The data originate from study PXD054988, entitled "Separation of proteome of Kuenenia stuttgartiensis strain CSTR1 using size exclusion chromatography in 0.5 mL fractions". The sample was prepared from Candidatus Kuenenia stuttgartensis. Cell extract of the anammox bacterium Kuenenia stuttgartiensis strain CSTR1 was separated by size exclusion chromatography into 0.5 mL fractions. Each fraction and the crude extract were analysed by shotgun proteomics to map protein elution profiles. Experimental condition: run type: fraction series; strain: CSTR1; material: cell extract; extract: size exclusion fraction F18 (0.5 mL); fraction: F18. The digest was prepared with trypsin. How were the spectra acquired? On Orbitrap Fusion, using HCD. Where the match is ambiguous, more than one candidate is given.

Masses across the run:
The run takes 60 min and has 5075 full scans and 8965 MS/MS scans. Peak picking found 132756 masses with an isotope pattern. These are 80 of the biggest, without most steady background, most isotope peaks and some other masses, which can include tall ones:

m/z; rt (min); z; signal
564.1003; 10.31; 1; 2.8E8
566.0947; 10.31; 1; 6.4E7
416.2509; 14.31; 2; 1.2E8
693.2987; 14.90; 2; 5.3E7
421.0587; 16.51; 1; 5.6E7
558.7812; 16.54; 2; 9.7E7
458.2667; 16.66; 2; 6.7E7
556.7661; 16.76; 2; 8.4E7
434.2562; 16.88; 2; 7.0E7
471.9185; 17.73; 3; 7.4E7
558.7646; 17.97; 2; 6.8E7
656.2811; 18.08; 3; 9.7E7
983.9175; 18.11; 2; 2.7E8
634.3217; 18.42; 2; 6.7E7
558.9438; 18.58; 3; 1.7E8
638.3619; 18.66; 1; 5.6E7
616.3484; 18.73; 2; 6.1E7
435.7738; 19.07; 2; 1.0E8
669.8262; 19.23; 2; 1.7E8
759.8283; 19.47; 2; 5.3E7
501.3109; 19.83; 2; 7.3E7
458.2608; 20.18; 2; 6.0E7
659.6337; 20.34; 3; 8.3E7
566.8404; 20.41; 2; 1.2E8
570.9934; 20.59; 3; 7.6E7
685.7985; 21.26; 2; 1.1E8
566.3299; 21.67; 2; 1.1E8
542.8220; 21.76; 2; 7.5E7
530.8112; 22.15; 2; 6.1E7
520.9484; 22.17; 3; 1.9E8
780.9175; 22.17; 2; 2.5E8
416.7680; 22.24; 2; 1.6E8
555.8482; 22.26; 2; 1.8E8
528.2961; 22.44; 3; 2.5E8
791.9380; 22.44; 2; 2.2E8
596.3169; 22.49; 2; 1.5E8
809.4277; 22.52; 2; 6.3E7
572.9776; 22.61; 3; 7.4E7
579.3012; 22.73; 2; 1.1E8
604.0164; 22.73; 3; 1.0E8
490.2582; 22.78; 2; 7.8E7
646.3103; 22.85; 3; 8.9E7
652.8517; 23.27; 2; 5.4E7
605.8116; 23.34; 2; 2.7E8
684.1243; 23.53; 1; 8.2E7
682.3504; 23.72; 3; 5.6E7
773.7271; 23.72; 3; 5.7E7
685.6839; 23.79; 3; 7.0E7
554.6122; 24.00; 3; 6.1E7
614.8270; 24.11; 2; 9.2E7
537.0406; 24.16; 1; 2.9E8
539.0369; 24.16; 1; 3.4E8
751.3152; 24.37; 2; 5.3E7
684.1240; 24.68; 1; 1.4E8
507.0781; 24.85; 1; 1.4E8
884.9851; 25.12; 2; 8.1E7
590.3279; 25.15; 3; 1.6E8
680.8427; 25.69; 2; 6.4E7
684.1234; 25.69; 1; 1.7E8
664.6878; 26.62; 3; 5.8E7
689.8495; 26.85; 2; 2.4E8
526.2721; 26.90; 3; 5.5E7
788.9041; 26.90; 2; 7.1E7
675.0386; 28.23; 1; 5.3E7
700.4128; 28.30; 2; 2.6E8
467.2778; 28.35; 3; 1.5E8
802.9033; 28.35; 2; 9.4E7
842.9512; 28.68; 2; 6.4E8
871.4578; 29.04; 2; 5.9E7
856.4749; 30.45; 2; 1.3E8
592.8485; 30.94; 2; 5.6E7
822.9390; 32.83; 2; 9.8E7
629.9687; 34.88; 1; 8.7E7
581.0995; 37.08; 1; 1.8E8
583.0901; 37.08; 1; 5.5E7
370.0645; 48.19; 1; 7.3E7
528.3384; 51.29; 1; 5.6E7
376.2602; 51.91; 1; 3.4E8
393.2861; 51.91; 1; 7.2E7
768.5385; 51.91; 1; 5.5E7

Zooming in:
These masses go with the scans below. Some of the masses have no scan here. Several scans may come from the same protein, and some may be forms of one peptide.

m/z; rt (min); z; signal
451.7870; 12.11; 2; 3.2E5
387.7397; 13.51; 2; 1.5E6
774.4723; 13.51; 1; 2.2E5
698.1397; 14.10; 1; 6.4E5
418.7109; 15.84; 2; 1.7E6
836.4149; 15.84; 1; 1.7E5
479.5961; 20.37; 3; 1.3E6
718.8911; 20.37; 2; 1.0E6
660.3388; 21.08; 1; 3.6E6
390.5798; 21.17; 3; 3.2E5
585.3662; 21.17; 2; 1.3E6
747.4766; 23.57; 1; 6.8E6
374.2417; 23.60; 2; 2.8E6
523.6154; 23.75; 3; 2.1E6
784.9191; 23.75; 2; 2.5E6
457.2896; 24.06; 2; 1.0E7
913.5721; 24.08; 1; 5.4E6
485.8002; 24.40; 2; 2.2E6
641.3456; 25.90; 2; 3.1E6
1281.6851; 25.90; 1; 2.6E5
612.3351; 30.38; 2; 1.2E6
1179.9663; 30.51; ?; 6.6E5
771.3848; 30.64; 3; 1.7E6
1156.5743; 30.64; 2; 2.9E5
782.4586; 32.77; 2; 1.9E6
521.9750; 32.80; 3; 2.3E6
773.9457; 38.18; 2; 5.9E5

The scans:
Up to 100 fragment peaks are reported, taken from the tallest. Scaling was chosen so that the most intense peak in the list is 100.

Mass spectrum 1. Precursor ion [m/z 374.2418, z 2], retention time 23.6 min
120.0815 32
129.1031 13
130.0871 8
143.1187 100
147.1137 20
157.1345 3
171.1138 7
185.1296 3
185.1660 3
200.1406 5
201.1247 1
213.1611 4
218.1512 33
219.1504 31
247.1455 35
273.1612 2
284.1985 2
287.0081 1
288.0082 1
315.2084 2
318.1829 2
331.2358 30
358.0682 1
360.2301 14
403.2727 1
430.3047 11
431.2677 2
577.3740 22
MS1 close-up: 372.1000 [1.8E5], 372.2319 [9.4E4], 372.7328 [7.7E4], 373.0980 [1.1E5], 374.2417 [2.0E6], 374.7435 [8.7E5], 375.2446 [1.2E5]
Rank 1: GIFVLAK [very strong]
Source protein: Orotidine 5'-phosphate decarboxylase (pyrF, Q1Q1G1, Kuenenia stuttgartiensis)
Ion assignments: immonium F 120.0815, y1-H2O 129.1031, y1-NH3 130.0871, a2 143.1187, y1 147.1137, int(LA-CO) 157.1345, b2 171.1138, int(LA) 185.1296, int(VL-CO) 185.1660, y2-H2O 200.1406, y2-NH3 201.1247, int(VL) 213.1611, y2 218.1512, int(FV-CO) 219.1504, int(FV) 247.1455, int(VLA) 284.1985, b3 318.1829, y3 331.2358, int(IFV) 360.2301, y4 430.3047, int(FVLA) 431.2677, y5 577.3740

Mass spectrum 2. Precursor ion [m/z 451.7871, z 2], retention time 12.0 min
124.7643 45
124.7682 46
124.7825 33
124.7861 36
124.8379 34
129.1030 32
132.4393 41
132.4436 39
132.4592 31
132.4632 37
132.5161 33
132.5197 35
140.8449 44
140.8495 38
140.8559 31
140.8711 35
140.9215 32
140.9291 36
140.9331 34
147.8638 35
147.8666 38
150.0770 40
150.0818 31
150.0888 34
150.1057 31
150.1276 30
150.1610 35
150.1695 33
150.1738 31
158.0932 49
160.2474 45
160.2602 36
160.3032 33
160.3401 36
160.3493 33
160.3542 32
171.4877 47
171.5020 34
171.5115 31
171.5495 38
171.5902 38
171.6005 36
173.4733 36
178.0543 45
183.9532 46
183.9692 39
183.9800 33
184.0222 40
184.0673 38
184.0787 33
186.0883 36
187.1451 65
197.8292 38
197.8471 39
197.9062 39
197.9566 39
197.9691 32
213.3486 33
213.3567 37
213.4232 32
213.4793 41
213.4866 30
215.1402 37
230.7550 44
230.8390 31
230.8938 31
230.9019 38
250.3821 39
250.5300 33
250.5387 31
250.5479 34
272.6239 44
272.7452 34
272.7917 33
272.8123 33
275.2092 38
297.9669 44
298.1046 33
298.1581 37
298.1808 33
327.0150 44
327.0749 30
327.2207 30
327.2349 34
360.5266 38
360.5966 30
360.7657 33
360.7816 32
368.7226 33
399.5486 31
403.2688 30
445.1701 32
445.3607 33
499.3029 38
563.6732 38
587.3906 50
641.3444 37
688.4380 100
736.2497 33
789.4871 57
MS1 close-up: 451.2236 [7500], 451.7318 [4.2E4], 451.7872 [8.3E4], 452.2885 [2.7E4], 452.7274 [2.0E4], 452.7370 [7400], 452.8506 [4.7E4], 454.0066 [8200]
Rank 1: LTTAIQKK [strong]
Source protein: Orotidine 5'-phosphate decarboxylase (pyrF, Q1Q1G1, Kuenenia stuttgartiensis)
Ion assignments: y1-H2O 129.1030, a2 187.1451, b2 215.1402, y2 275.2092, b3-H2O 298.1808, y3 403.2688, y5 587.3906, y6 688.4380, y7 789.4871

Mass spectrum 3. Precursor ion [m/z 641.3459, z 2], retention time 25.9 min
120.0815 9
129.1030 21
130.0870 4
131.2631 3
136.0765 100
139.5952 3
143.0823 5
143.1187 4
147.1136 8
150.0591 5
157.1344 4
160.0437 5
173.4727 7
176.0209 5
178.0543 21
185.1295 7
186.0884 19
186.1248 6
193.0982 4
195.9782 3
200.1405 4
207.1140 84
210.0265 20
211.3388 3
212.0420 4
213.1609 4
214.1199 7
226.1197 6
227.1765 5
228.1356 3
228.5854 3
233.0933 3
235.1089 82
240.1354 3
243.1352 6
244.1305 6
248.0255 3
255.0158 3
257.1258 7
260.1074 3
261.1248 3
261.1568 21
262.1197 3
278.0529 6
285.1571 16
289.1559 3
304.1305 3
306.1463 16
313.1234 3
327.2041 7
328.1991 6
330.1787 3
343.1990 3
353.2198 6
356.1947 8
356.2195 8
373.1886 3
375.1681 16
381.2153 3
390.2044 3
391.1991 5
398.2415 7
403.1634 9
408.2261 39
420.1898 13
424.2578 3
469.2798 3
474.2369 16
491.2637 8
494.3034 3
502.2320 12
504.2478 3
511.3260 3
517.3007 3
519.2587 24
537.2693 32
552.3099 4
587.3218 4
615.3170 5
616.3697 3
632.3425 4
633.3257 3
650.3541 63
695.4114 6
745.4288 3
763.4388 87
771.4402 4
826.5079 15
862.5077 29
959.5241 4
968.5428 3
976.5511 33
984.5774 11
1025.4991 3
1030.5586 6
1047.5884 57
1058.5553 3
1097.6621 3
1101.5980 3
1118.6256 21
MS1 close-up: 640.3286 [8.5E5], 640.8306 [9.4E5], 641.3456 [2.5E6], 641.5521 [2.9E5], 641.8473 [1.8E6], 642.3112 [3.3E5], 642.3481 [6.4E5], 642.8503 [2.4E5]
Rank 1: YAANVILEFNK [very strong]
Source protein: Orotidine 5'-phosphate decarboxylase (pyrF, Q1Q1G1, Kuenenia stuttgartiensis)
Ion assignments: immonium F 120.0815, y1-H2O 129.1030, y1-NH3 130.0870, immonium Y 136.0765, int(AA) 143.0823, y1 147.1136, int(AN) 186.0884, int(NV-CO) 186.1248, a2 207.1140, int(VI) 213.1609, int(NV) 214.1199, int(IL) 227.1765, b2 235.1089, int(LE) 243.1352, y2-NH3 244.1305, int(AAN) 257.1258, y2 261.1568, int(FN) 262.1197, int(ANV) 285.1571, b3 306.1463, int(NVI) 327.2041, int(AANV) 356.1947, int(ILE) 356.2195, int(LEF) 390.2044, y3-NH3 391.1991, int(ANVI) 398.2415, b4-NH3 403.1634, y3 408.2261, b4 420.1898, a5 491.2637, b5-NH3 502.2320, int(LEFN) 504.2478, b5 519.2587, y4 537.2693, b6-NH3 615.3170, b6 632.3425, y5-NH3 633.3257, y5 650.3541, b7 745.4288, y6 763.4388, y7 862.5077, y8-NH3 959.5241, y8 976.5511, y9-NH3 1030.5586, y9 1047.5884, y10-NH3 1101.5980, y10 1118.6256

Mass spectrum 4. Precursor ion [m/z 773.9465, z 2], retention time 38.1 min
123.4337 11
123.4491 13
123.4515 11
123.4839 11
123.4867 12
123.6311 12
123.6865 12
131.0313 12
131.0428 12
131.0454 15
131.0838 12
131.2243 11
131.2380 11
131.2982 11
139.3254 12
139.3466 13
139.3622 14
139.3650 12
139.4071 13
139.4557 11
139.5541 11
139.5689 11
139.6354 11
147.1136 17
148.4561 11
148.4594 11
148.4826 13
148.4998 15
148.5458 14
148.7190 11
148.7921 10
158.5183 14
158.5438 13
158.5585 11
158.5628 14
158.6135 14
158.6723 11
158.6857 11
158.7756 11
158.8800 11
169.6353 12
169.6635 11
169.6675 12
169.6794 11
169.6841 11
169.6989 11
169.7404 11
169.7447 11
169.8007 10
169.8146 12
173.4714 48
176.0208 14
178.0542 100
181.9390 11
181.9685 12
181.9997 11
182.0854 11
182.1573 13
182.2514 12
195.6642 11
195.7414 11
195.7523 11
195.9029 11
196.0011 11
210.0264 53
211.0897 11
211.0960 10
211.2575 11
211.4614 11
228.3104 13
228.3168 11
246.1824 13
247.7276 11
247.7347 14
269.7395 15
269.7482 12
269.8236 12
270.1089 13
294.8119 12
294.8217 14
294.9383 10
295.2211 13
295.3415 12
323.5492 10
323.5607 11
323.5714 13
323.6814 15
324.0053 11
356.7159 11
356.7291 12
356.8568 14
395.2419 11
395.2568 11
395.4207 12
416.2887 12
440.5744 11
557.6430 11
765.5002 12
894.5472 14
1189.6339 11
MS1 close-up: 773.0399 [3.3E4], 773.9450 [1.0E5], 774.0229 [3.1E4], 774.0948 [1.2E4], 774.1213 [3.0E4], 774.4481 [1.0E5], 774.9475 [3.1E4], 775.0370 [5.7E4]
Rank 1: [Gln->pyro-Glu]-QVIDTLEHLVGIVK [strong]
Source protein: Orotidine 5'-phosphate decarboxylase (pyrF, Q1Q1G1, Kuenenia stuttgartiensis)
Ion assignments: y1 147.1136, y2 246.1824, y4 416.2887, y7 765.5002, y8 894.5472

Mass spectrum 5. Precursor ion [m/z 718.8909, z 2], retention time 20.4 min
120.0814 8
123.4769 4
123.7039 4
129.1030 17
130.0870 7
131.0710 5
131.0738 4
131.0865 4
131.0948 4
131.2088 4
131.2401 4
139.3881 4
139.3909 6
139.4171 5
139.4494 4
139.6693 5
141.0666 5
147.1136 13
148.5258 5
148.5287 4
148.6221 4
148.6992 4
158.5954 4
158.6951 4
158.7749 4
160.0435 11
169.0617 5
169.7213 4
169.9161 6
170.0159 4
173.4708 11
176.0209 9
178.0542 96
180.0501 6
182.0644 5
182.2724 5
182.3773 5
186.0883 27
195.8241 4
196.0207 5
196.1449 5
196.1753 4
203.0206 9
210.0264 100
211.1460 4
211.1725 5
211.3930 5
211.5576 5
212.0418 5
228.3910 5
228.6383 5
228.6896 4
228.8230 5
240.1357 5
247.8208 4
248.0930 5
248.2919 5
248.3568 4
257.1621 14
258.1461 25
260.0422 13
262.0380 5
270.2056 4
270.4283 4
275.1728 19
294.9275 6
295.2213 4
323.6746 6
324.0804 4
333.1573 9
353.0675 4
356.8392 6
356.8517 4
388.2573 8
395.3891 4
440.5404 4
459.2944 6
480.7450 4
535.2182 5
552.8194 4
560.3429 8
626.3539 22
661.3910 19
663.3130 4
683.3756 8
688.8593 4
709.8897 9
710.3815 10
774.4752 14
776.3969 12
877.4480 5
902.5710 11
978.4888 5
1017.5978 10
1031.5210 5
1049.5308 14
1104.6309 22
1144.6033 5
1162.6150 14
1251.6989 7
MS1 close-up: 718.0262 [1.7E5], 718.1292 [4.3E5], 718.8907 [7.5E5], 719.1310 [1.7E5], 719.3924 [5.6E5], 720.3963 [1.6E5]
Rank 1: ANFSDKLTTAIQK [very strong]
Source protein: Orotidine 5'-phosphate decarboxylase (pyrF, Q1Q1G1, Kuenenia stuttgartiensis)
Ion assignments: immonium F 120.0814, y1-H2O 129.1030, y1-NH3 130.0870, y1 147.1136, b2-NH3 169.0617, b2 186.0883, y2-H2O 257.1621, y2-NH3 258.1461, y2 275.1728, b3 333.1573, y3 388.2573, y4 459.2944, b9-H2O++ 480.7450, b5 535.2182, y10++ 552.8194, y5 560.3429, y11++ 626.3539, y6 661.3910, b6 663.3130, y12++ 683.3756, parent-H2O++ 709.8897, parent-NH3++ 710.3815, y7 774.4752, b7 776.3969, b8 877.4480, y8 902.5710, b9 978.4888, y9 1017.5978, b10-H2O 1031.5210, b10 1049.5308, y10 1104.6309, b11-H2O 1144.6033, b11 1162.6150, y11 1251.6989

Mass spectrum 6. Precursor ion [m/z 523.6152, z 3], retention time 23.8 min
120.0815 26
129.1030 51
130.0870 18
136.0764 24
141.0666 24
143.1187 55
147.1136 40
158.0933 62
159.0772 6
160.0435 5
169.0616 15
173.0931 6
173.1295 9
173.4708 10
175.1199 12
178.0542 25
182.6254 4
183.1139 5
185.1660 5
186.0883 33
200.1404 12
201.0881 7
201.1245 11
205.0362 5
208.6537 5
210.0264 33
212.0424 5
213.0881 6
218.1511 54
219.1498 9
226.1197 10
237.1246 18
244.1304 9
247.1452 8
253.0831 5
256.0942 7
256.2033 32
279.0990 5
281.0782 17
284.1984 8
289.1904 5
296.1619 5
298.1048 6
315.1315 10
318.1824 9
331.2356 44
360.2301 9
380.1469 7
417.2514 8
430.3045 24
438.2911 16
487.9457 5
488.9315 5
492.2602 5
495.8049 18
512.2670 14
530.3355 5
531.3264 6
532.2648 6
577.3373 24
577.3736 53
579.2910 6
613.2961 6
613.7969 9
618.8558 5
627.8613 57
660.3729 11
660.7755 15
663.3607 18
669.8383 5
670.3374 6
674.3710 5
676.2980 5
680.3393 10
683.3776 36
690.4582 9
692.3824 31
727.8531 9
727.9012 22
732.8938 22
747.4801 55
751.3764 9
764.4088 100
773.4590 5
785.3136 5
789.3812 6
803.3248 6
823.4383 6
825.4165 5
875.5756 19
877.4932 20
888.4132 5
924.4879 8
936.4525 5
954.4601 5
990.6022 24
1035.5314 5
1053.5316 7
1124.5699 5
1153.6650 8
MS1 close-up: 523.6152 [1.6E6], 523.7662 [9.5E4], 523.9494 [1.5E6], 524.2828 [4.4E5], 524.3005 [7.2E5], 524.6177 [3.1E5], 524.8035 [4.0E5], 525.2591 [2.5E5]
Relative to scan 1, this peptide measures about 821.35 Da heavier. Recurring here: that scan's y1, y2, y3, y4 and y5.
Rank 1: NAETYDKGIFVLAK [very strong]
Source protein: Orotidine 5'-phosphate decarboxylase (pyrF, Q1Q1G1, Kuenenia stuttgartiensis)
Ion assignments: immonium F 120.0815, y1-H2O 129.1030, y1-NH3 130.0870, immonium Y 136.0764, y1 147.1136, a2 158.0933, b2-NH3 169.0616, int(AE-CO) 173.0931, b2 186.0883, y2-H2O 200.1404, int(AE) 201.0881, y2-NH3 201.1245, y2 218.1511, int(FV-CO) 219.1498, int(DK) 244.1304, int(FV) 247.1452, int(YD) 279.0990, int(VLA) 284.1984, y5++ 289.1904, b3-NH3 298.1048, b3 315.1315, int(GIF) 318.1824, y3 331.2356, int(IFV) 360.2301, int(TYD) 380.1469, int(GIFV) 417.2514, y4 430.3045, y8++ 438.2911, y9++ 495.8049, y10++ 577.3373, y5 577.3736, y11-H2O++ 618.8558, y11++ 627.8613, y12-H2O++ 683.3776, y6 690.4582, y12++ 692.3824, y13++ 727.9012, y7 747.4801, y8 875.5756, y9 990.6022, y10 1153.6650

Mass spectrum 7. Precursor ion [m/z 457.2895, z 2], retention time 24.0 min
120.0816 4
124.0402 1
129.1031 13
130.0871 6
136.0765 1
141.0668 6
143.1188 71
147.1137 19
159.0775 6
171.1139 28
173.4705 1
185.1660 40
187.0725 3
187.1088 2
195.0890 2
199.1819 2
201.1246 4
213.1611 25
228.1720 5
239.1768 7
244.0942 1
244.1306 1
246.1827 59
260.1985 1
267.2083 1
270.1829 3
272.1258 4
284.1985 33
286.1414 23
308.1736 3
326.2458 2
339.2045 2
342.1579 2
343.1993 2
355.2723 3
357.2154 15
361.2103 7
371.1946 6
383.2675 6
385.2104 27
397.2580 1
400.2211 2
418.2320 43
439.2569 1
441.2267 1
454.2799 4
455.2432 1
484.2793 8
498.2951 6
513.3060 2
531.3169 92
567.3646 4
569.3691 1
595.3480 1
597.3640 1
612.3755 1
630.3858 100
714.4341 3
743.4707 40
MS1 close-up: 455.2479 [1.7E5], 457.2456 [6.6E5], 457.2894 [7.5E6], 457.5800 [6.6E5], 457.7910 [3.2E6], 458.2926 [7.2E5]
Rank 1: GLIVIGDVK [very strong]
Source protein: Orotidine 5'-phosphate decarboxylase (pyrF, Q1Q1G1, Kuenenia stuttgartiensis)
Ion assignments: y1-H2O 129.1031, y1-NH3 130.0871, a2 143.1188, y1 147.1137, b2 171.1139, int(IV-CO) 185.1660, int(IV) 213.1611, y2-H2O 228.1720, y2 246.1827, int(VIG) 270.1829, int(GDV) 272.1258, b3 284.1985, int(IGD) 286.1414, int(LIV) 326.2458, y3-H2O 343.1993, a4 355.2723, y3 361.2103, b4 383.2675, int(VIGD) 385.2104, y4-H2O 400.2211, y4 418.2320, y5-H2O 513.3060, y5 531.3169, y6-H2O 612.3755, y6 630.3858, y7 743.4707

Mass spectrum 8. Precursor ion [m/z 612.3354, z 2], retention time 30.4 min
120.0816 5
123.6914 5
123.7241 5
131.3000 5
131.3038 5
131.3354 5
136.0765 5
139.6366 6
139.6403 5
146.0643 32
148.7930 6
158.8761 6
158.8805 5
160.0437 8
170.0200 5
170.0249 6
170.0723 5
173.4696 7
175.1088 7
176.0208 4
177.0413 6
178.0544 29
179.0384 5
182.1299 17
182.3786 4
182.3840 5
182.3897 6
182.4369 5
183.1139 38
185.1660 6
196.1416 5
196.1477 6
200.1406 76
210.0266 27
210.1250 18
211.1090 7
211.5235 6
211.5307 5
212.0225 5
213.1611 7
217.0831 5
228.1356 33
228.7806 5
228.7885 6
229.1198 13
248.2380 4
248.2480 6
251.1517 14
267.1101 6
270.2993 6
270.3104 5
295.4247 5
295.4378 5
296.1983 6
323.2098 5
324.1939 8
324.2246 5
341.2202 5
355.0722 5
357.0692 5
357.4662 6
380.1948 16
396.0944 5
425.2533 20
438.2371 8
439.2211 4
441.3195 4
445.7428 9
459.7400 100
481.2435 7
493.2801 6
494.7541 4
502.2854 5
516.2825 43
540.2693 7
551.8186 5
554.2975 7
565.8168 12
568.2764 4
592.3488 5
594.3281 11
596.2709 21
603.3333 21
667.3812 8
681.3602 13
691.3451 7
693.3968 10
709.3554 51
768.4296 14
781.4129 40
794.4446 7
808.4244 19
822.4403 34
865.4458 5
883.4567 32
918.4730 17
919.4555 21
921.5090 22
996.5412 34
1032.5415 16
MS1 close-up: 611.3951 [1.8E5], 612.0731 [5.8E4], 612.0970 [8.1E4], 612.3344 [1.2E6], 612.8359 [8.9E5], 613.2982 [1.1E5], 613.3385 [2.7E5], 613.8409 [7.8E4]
Rank 1: QVIDTLEHLVG [very strong]
Source protein: Orotidine 5'-phosphate decarboxylase (pyrF, Q1Q1G1, Kuenenia stuttgartiensis)
Ion assignments: y2 175.1088, int(VI-CO) 185.1660, a2 200.1406, b2-H2O 210.1250, b2-NH3 211.1090, int(VI) 213.1611, int(DT) 217.0831, b2 228.1356, int(ID) 229.1198, int(HL) 251.1517, int(EH) 267.1101, b3-H2O 323.2098, b3-NH3 324.1939, b3 341.2202, int(LEH) 380.1948, y4 425.2533, b4-H2O 438.2371, b4-NH3 439.2211, b8-H2O++ 459.7400, int(TLEH) 481.2435, int(LEHL) 493.2801, b9-H2O++ 516.2825, b5-NH3 540.2693, y5 554.2975, b10-H2O++ 565.8168, parent-H2O++ 603.3333, y6 667.3812, y7 768.4296, b7-H2O 781.4129, y8-H2O 865.4458, y8 883.4567, b8-H2O 918.4730, b8-NH3 919.4555, y9 996.5412, b9-NH3 1032.5415

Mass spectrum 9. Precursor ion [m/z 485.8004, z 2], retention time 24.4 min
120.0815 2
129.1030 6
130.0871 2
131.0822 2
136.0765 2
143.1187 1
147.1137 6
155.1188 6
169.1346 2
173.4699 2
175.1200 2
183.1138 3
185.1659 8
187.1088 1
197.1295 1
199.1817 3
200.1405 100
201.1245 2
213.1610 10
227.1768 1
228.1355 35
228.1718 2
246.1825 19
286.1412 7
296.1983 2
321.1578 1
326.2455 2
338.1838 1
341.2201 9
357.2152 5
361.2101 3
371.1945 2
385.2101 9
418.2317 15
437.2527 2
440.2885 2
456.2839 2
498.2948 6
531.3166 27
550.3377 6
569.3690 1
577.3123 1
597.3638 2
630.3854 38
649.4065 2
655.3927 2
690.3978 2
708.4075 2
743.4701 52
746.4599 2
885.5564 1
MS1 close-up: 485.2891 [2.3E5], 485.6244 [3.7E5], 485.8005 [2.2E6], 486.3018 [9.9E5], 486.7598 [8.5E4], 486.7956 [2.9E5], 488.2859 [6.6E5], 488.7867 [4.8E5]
Relative to scan 7, this peptide measures about 57.02 Da heavier. The peaks in common include scan 7's y1, y2, y3, y4, y5, y6 and y7. Shifted by that mass: scan 7's b2 to 228.1355, b3 to 341.2201, b4 to 440.2885.
Rank 1: [Carbamidomethyl]-GLIVIGDVK [moderate]
Source protein: Orotidine 5'-phosphate decarboxylase (pyrF, Q1Q1G1, Kuenenia stuttgartiensis), if the peptide is right
Ion assignments: y1-H2O 129.1030, y1-NH3 130.0871, y1 147.1137, int(IV-CO) 185.1659, int(LI-CO) 199.1817, a2 200.1405, int(IV) 213.1610, int(LI) 227.1768, b2 228.1355, y2-H2O 228.1718, y2 246.1825, int(IGD) 286.1412, int(LIV) 326.2455, b3 341.2201, y3 361.2101, int(VIGD) 385.2101, y4 418.2317, b4 440.2885, y5 531.3166, y6 630.3854, y7 743.4701

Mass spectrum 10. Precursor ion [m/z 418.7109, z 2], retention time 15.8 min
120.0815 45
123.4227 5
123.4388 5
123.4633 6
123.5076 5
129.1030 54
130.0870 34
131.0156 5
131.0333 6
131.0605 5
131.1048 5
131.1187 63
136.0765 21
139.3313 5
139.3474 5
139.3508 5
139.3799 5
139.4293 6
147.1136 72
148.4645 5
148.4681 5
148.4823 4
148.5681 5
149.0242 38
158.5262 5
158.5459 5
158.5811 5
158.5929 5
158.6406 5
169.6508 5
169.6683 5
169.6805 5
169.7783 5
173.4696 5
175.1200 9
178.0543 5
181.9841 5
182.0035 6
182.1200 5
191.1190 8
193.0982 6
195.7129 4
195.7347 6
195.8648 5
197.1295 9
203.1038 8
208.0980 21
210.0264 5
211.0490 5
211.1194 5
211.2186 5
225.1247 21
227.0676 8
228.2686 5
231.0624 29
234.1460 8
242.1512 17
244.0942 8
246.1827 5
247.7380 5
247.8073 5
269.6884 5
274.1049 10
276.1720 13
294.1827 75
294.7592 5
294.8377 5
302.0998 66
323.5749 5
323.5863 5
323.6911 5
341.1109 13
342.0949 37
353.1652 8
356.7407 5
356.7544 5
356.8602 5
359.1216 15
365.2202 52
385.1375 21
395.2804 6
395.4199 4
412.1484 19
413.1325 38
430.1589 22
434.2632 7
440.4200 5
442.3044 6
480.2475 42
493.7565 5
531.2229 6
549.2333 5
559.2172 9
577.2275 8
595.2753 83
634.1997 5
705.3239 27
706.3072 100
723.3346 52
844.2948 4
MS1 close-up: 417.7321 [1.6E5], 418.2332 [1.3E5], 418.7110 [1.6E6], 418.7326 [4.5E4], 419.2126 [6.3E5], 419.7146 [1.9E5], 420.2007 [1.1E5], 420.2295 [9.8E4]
Rank 1: LQDDAFK [very strong]
Source protein: Orotidine 5'-phosphate decarboxylase (pyrF, Q1Q1G1, Kuenenia stuttgartiensis)
Ion assignments: immonium F 120.0815, y1-H2O 129.1030, y1-NH3 130.0870, y1 147.1136, b2-NH3 225.1247, int(DD) 231.0624, b2 242.1512, int(QD) 244.0942, y2-H2O 276.1720, y2 294.1827, int(DDA) 302.0998, y6-H2O++ 353.1652, int(QDD) 359.1216, y3 365.2202, int(QDDA) 430.1589, y4 480.2475, y5 595.2753, y6-H2O 705.3239, y6-NH3 706.3072, y6 723.3346

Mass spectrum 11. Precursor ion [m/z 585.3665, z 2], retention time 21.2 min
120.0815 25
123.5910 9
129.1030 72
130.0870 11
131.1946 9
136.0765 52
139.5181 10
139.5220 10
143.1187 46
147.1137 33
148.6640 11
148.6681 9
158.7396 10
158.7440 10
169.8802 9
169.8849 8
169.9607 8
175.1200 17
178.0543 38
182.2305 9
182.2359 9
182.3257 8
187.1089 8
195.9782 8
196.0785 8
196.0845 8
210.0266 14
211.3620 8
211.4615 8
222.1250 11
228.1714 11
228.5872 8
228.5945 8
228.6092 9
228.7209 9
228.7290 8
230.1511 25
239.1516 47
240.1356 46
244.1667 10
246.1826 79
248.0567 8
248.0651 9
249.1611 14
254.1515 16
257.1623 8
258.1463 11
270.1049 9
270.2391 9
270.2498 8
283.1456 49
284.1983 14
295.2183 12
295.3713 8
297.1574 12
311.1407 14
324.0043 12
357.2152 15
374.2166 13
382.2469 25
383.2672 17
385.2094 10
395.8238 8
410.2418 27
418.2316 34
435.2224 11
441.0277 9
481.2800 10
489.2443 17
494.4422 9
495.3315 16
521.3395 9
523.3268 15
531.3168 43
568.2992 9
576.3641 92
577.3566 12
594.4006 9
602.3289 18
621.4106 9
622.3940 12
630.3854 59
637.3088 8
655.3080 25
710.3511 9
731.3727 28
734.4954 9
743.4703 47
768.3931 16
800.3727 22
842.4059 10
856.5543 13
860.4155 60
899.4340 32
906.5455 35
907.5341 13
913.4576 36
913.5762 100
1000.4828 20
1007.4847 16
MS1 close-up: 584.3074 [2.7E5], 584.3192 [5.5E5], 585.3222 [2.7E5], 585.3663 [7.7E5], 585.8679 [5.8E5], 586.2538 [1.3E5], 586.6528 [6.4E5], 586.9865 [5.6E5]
Against scan 7, this peptide measures about 256.15 Da heavier. Shared peaks include that scan's y1, y2, y4, y5, y6 and y7.
Rank 1: QKGLIVIGDVK [very strong]
Source protein: Orotidine 5'-phosphate decarboxylase (pyrF, Q1Q1G1, Kuenenia stuttgartiensis)
Ion assignments: y1-H2O 129.1030, y1-NH3 130.0870, y1 147.1137, y2-H2O 228.1714, b2-H2O 239.1516, b2-NH3 240.1356, y2 246.1826, b2 257.1623, int(GLI) 284.1983, b3-NH3 297.1574, int(GLIV) 383.2672, int(VIGD) 385.2094, b4-NH3 410.2418, y4 418.2316, y10++ 521.3395, b5-NH3 523.3268, y5 531.3168, parent-H2O++ 576.3641, b6-H2O 621.4106, b6-NH3 622.3940, y6 630.3854, b7-H2O 734.4954, y7 743.4703, y8 856.5543, b9-H2O 906.5455, b9-NH3 907.5341, y9 913.5762

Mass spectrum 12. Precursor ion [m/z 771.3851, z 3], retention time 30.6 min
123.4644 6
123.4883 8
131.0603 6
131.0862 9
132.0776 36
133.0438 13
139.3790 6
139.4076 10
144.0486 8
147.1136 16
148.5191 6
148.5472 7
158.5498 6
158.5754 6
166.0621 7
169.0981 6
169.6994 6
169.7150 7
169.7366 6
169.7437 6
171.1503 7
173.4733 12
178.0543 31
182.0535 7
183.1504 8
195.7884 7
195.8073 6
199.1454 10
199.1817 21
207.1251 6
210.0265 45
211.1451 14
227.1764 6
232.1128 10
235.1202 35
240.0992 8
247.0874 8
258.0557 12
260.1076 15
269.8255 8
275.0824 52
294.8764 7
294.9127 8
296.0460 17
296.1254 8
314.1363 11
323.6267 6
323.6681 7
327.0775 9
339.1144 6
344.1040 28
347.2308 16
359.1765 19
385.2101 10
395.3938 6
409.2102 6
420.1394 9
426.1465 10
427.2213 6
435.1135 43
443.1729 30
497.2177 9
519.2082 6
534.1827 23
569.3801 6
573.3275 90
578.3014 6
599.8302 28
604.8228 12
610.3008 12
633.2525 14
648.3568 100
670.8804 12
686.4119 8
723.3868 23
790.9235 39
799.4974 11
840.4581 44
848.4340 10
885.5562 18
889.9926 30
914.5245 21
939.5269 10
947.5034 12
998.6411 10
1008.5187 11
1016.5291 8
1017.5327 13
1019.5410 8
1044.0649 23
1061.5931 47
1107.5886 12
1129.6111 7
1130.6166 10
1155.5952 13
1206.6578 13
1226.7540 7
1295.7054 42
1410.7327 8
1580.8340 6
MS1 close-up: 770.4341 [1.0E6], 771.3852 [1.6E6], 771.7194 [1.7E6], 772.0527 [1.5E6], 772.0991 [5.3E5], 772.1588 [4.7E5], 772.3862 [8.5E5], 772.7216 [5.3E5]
Rank 1: NC[Carbamidomethyl]C[Carbamidomethyl]VVVGLDPHFDLIPESIK [very strong]
Source protein: Orotidine 5'-phosphate decarboxylase (pyrF, Q1Q1G1, Kuenenia stuttgartiensis)
Ion assignments: immonium C(cam) 133.0438, y1 147.1136, int(VV-CO) 171.1503, int(IP-CO) 183.1504, int(VV) 199.1454, int(LI-CO) 199.1817, int(PH-CO) 207.1251, int(IP) 211.1451, int(LI) 227.1764, int(C[Carbamidomethyl]V-CO) 232.1128, int(PH) 235.1202, a2 247.0874, b2-NH3 258.0557, int(C[Carbamidomethyl]V) 260.1076, b2 275.0824, int(PES-H2O) 296.1254, int(PES) 314.1363, y3 347.2308, int(C[Carbamidomethyl]VV) 359.1765, int(VGLD) 385.2101, int(C[Carbamidomethyl]C[Carbamidomethyl]V) 420.1394, int(IPES) 427.2213, b3 435.1135, int(DPHF) 497.2177, int(C[Carbamidomethyl]C[Carbamidomethyl]VV) 519.2082, b4 534.1827, y5 573.3275, y10++ 599.8302, int(PHFDL) 610.3008, b5 633.2525, y11++ 648.3568, y6 686.4119, int(PHFDLI) 723.3868, y14++ 790.9235, y7 799.4974, y15++ 840.4581, y16++ 889.9926, y8 914.5245, y17++ 939.5269, y18++ 1019.5410, y9 1061.5931, y11 1295.7054, y12 1410.7327, y14 1580.8340

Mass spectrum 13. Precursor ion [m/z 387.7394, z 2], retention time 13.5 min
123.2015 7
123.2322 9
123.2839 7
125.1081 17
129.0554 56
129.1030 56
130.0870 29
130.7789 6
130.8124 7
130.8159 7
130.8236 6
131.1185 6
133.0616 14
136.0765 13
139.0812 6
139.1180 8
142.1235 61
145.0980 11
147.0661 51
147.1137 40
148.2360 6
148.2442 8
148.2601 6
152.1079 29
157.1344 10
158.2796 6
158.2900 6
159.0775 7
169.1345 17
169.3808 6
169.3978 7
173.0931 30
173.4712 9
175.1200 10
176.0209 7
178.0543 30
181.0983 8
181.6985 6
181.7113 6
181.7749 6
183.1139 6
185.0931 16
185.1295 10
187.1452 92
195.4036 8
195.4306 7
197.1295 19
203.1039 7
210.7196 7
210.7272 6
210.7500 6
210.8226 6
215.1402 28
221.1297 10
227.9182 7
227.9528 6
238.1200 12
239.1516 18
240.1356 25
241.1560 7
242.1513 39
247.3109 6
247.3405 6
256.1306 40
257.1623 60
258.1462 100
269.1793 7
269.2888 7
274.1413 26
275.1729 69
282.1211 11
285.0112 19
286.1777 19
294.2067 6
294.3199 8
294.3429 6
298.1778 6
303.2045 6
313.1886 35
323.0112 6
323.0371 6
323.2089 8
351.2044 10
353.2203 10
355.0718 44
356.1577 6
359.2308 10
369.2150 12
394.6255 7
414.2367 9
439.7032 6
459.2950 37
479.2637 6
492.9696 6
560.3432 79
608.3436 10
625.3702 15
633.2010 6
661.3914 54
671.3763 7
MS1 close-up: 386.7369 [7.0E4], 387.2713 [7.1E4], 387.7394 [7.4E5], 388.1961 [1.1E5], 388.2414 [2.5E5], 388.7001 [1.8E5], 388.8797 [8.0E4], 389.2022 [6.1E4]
Compared with scan 2, this peptide measures about 128.10 Da lighter. The peaks in common include that scan's b2. Moved by the same mass: that scan's y2 to 147.1137 (y1 here), y3 to 275.1729 (y2 here), y5 to 459.2950 (y4 here), y6 to 560.3432 (y5 here), y7 to 661.3914 (y6 here).
Rank 1: LTTAIQK [strong]
Source protein: Orotidine 5'-phosphate decarboxylase (pyrF, Q1Q1G1, Kuenenia stuttgartiensis)
Ion assignments: y1-H2O 129.1030, y1-NH3 130.0870, y1 147.1137, a2 187.1452, b2-H2O 197.1295, b2 215.1402, int(TTA-H2O) 256.1306, y2-H2O 257.1623, y2-NH3 258.1462, int(TTA) 274.1413, y2 275.1729, int(TAI) 286.1777, b3-H2O 298.1778, int(AIQ) 313.1886, b4-H2O 369.2150, int(TAIQ) 414.2367, y4 459.2950, y5 560.3432, y6 661.3914

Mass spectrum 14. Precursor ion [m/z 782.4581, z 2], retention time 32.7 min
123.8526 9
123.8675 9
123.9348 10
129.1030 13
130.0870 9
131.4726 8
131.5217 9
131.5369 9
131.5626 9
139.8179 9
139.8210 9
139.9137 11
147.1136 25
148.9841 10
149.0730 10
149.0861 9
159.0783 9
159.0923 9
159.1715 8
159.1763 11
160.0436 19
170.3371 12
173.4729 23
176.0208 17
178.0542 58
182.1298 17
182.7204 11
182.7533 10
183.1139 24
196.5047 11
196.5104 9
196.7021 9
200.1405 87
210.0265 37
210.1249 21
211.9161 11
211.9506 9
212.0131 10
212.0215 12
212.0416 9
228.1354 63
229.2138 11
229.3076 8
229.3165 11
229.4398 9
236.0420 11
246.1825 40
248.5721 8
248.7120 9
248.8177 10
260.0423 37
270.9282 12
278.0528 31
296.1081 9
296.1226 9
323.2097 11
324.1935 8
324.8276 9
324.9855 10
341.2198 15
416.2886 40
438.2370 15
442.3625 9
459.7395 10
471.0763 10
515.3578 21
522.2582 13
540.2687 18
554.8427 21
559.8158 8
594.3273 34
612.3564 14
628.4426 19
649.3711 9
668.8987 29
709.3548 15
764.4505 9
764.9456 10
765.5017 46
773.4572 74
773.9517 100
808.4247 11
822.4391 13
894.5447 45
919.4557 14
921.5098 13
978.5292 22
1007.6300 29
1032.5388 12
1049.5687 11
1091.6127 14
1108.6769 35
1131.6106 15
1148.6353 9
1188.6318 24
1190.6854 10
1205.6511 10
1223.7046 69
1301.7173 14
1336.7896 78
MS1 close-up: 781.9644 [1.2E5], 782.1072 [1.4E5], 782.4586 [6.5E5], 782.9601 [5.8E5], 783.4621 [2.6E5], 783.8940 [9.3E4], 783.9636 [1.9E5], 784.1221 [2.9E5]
Compared with scan 4, the neutral mass is about 17.02 Da heavier. Recurring here: scan 4's y1, y2, y4, y7 and y8.
Rank 1: QVIDTLEHLVGIVK [very strong]
Source protein: Orotidine 5'-phosphate decarboxylase (pyrF, Q1Q1G1, Kuenenia stuttgartiensis)
Ion assignments: y1-H2O 129.1030, y1-NH3 130.0870, y1 147.1136, a2 200.1405, b2-H2O 210.1249, b2 228.1354, y2 246.1825, b3-H2O 323.2097, b3-NH3 324.1935, b3 341.2198, y4 416.2886, b4-H2O 438.2370, b8-H2O++ 459.7395, y5 515.3578, b5-NH3 540.2687, y10++ 554.8427, b11-H2O++ 594.3273, y11++ 612.3564, y6 628.4426, y12++ 668.8987, y7 765.5017, parent-H2O++ 773.4572, parent-NH3++ 773.9517, y8 894.5447, b8-NH3 919.4557, y9 1007.6300, b9-NH3 1032.5388, b9 1049.5687, y10 1108.6769, b10-NH3 1131.6106, b10 1148.6353, b11-NH3 1188.6318, b11 1205.6511, y11 1223.7046, b12-NH3 1301.7173, y12 1336.7896

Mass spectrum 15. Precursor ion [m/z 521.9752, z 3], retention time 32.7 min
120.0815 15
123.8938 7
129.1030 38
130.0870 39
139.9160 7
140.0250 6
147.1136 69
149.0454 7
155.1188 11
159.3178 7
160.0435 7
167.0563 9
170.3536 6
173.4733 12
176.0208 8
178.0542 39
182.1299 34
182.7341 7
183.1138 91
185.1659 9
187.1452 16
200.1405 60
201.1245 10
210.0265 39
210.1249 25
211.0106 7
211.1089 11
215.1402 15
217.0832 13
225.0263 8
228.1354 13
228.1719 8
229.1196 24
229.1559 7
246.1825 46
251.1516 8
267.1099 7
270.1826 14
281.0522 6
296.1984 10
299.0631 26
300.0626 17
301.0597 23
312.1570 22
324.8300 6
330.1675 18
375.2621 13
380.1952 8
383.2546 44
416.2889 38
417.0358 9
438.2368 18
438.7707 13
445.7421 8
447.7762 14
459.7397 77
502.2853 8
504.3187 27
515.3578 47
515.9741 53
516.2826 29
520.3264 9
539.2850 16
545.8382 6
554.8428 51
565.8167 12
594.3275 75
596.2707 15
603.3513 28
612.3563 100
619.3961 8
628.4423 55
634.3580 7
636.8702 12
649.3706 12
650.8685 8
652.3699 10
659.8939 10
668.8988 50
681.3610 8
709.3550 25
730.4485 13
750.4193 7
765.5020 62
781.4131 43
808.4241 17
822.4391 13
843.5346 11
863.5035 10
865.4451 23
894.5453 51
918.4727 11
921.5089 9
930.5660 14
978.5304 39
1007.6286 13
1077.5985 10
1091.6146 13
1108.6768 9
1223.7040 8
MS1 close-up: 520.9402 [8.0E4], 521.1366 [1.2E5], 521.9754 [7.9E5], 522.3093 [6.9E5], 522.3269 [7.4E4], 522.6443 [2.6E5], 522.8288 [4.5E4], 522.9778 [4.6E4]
Same neutral mass as scan 14, in a different charge state and at about the same time. Recurring here: that scan's y7, y8, y9, y10, y10++, y11, y11++ and y12++.
Rank 1: QVIDTLEHLVGIVK [very strong]
Source protein: Orotidine 5'-phosphate decarboxylase (pyrF, Q1Q1G1, Kuenenia stuttgartiensis)
Ion assignments: y1-H2O 129.1030, y1-NH3 130.0870, y1 147.1136, int(TL-CO) 187.1452, a2 200.1405, int(ID-CO) 201.1245, b2-H2O 210.1249, b2-NH3 211.1089, int(TL) 215.1402, int(DT) 217.0832, b2 228.1354, y2-H2O 228.1719, int(ID) 229.1196, y2-NH3 229.1559, y2 246.1825, int(HL) 251.1516, int(EH) 267.1099, int(LVG) 270.1826, int(IDT-H2O) 312.1570, int(IDT) 330.1675, int(LEH) 380.1952, y7++ 383.2546, y4 416.2889, b4-H2O 438.2368, y8-H2O++ 438.7707, y8++ 447.7762, b8-H2O++ 459.7397, y9++ 504.3187, y5 515.3578, parent-H2O+++ 515.9741, b9-H2O++ 516.2826, b5-H2O 539.2850, y10-H2O++ 545.8382, y10++ 554.8428, b10-H2O++ 565.8167, b11-H2O++ 594.3275, y11-H2O++ 603.3513, y11++ 612.3563, y6 628.4423, b12-H2O++ 650.8685, b6-H2O 652.3699, y12-H2O++ 659.8939, y12++ 668.8988, y7 765.5020, b7-H2O 781.4131, y8 894.5453, b8-H2O 918.4727, y9 1007.6286, y10 1108.6768, y11 1223.7040

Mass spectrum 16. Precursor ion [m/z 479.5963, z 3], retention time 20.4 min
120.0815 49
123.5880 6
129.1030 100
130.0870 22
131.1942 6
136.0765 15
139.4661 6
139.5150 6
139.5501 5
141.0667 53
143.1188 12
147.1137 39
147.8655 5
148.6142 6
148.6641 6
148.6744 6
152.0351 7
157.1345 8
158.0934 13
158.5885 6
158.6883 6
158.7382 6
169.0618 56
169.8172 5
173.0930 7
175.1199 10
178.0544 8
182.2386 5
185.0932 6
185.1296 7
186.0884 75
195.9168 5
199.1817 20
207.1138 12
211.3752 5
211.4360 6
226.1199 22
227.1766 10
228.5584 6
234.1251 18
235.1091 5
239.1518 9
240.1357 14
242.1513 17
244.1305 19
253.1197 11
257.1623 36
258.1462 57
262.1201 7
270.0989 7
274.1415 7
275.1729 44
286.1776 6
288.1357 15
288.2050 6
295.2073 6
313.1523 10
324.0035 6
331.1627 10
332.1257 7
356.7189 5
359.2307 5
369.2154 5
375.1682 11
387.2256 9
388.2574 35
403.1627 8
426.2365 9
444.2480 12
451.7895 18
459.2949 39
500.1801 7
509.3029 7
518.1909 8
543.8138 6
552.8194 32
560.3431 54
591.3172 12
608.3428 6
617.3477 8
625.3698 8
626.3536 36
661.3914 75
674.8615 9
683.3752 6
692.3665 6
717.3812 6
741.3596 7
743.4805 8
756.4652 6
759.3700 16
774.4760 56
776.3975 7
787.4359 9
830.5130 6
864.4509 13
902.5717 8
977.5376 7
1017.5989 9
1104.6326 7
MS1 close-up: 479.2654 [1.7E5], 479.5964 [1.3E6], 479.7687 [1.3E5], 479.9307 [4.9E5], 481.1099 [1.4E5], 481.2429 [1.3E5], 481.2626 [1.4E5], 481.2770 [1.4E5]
The same neutral mass as scan 5, at another charge and at about the same time. Shared peaks include that scan's y6, y7, y8, y9, y10, y10++, y11++ and y12++.
Rank 1: ANFSDKLTTAIQK [very strong]
Source protein: Orotidine 5'-phosphate decarboxylase (pyrF, Q1Q1G1, Kuenenia stuttgartiensis)
Ion assignments: immonium F 120.0815, y1-H2O 129.1030, y1-NH3 130.0870, y1 147.1137, int(AI-CO) 157.1345, a2 158.0934, b2-NH3 169.0618, int(TA) 173.0930, int(AI) 185.1296, b2 186.0884, int(FS-CO) 207.1138, int(NF-CO) 234.1251, int(FS) 235.1091, int(IQ) 242.1513, int(DK) 244.1305, y2-H2O 257.1623, y2-NH3 258.1462, int(NF) 262.1201, int(TTA) 274.1415, y2 275.1729, int(TAI) 286.1776, int(SDK-H2O) 313.1523, int(SDK) 331.1627, int(LTTA) 387.2256, y3 388.2574, b4-NH3 403.1627, int(SDKL) 444.2480, y8++ 451.7895, y4 459.2949, y9++ 509.3029, b5-NH3 518.1909, y10-H2O++ 543.8138, y10++ 552.8194, y5 560.3431, y11-H2O++ 617.3477, y11++ 626.3536, y6 661.3914, y12-NH3++ 674.8615, y12++ 683.3752, y7-H2O 756.4652, b7-NH3 759.3700, y7 774.4760, b7 776.3975, y8 902.5717, y9 1017.5989, y10 1104.6326

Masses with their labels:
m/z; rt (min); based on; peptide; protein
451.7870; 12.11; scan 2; LTTAIQKK; pyrF
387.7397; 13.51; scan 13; LTTAIQK; pyrF
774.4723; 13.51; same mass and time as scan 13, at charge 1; LTTAIQK; pyrF
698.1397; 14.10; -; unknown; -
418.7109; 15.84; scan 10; LQDDAFK; pyrF
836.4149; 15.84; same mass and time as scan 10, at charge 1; LQDDAFK; pyrF
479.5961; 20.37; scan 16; ANFSDKLTTAIQK; pyrF
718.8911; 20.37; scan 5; ANFSDKLTTAIQK; pyrF
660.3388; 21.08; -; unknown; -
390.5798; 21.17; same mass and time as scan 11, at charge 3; QKGLIVIGDVK; pyrF
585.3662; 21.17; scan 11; QKGLIVIGDVK; pyrF
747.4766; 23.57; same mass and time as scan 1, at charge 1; GIFVLAK; pyrF
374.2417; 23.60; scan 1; GIFVLAK; pyrF
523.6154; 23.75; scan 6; NAETYDKGIFVLAK; pyrF
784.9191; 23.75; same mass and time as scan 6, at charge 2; NAETYDKGIFVLAK; pyrF
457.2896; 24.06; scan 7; GLIVIGDVK; pyrF
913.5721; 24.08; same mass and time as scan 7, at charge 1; GLIVIGDVK; pyrF
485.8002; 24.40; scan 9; [Carbamidomethyl]-GLIVIGDVK (uncertain); pyrF, if the peptide is right
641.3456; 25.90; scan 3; YAANVILEFNK; pyrF
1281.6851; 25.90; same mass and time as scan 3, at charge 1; YAANVILEFNK; pyrF
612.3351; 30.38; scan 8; QVIDTLEHLVG; pyrF
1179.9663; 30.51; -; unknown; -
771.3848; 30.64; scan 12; NC[Carbamidomethyl]C[Carbamidomethyl]VVVGLDPHFDLIPESIK; pyrF
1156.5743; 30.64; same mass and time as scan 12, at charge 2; NC[Carbamidomethyl]C[Carbamidomethyl]VVVGLDPHFDLIPESIK; pyrF
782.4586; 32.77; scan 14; QVIDTLEHLVGIVK; pyrF
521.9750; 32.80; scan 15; QVIDTLEHLVGIVK; pyrF
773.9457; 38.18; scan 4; [Gln->pyro-Glu]-QVIDTLEHLVGIVK; pyrF

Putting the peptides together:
- Scans 1, 2, 3, 4, 5, 6, 7, 8, 10, 11, 12, 13, 14, 15 and 16: 12 peptides of Orotidine 5'-phosphate decarboxylase (pyrF, Q1Q1G1, Kuenenia stuttgartiensis). These scans cover residues 9-42, 48-79, 105-115 and 166-179 of its 322 residues. Scan 9 may belong here too.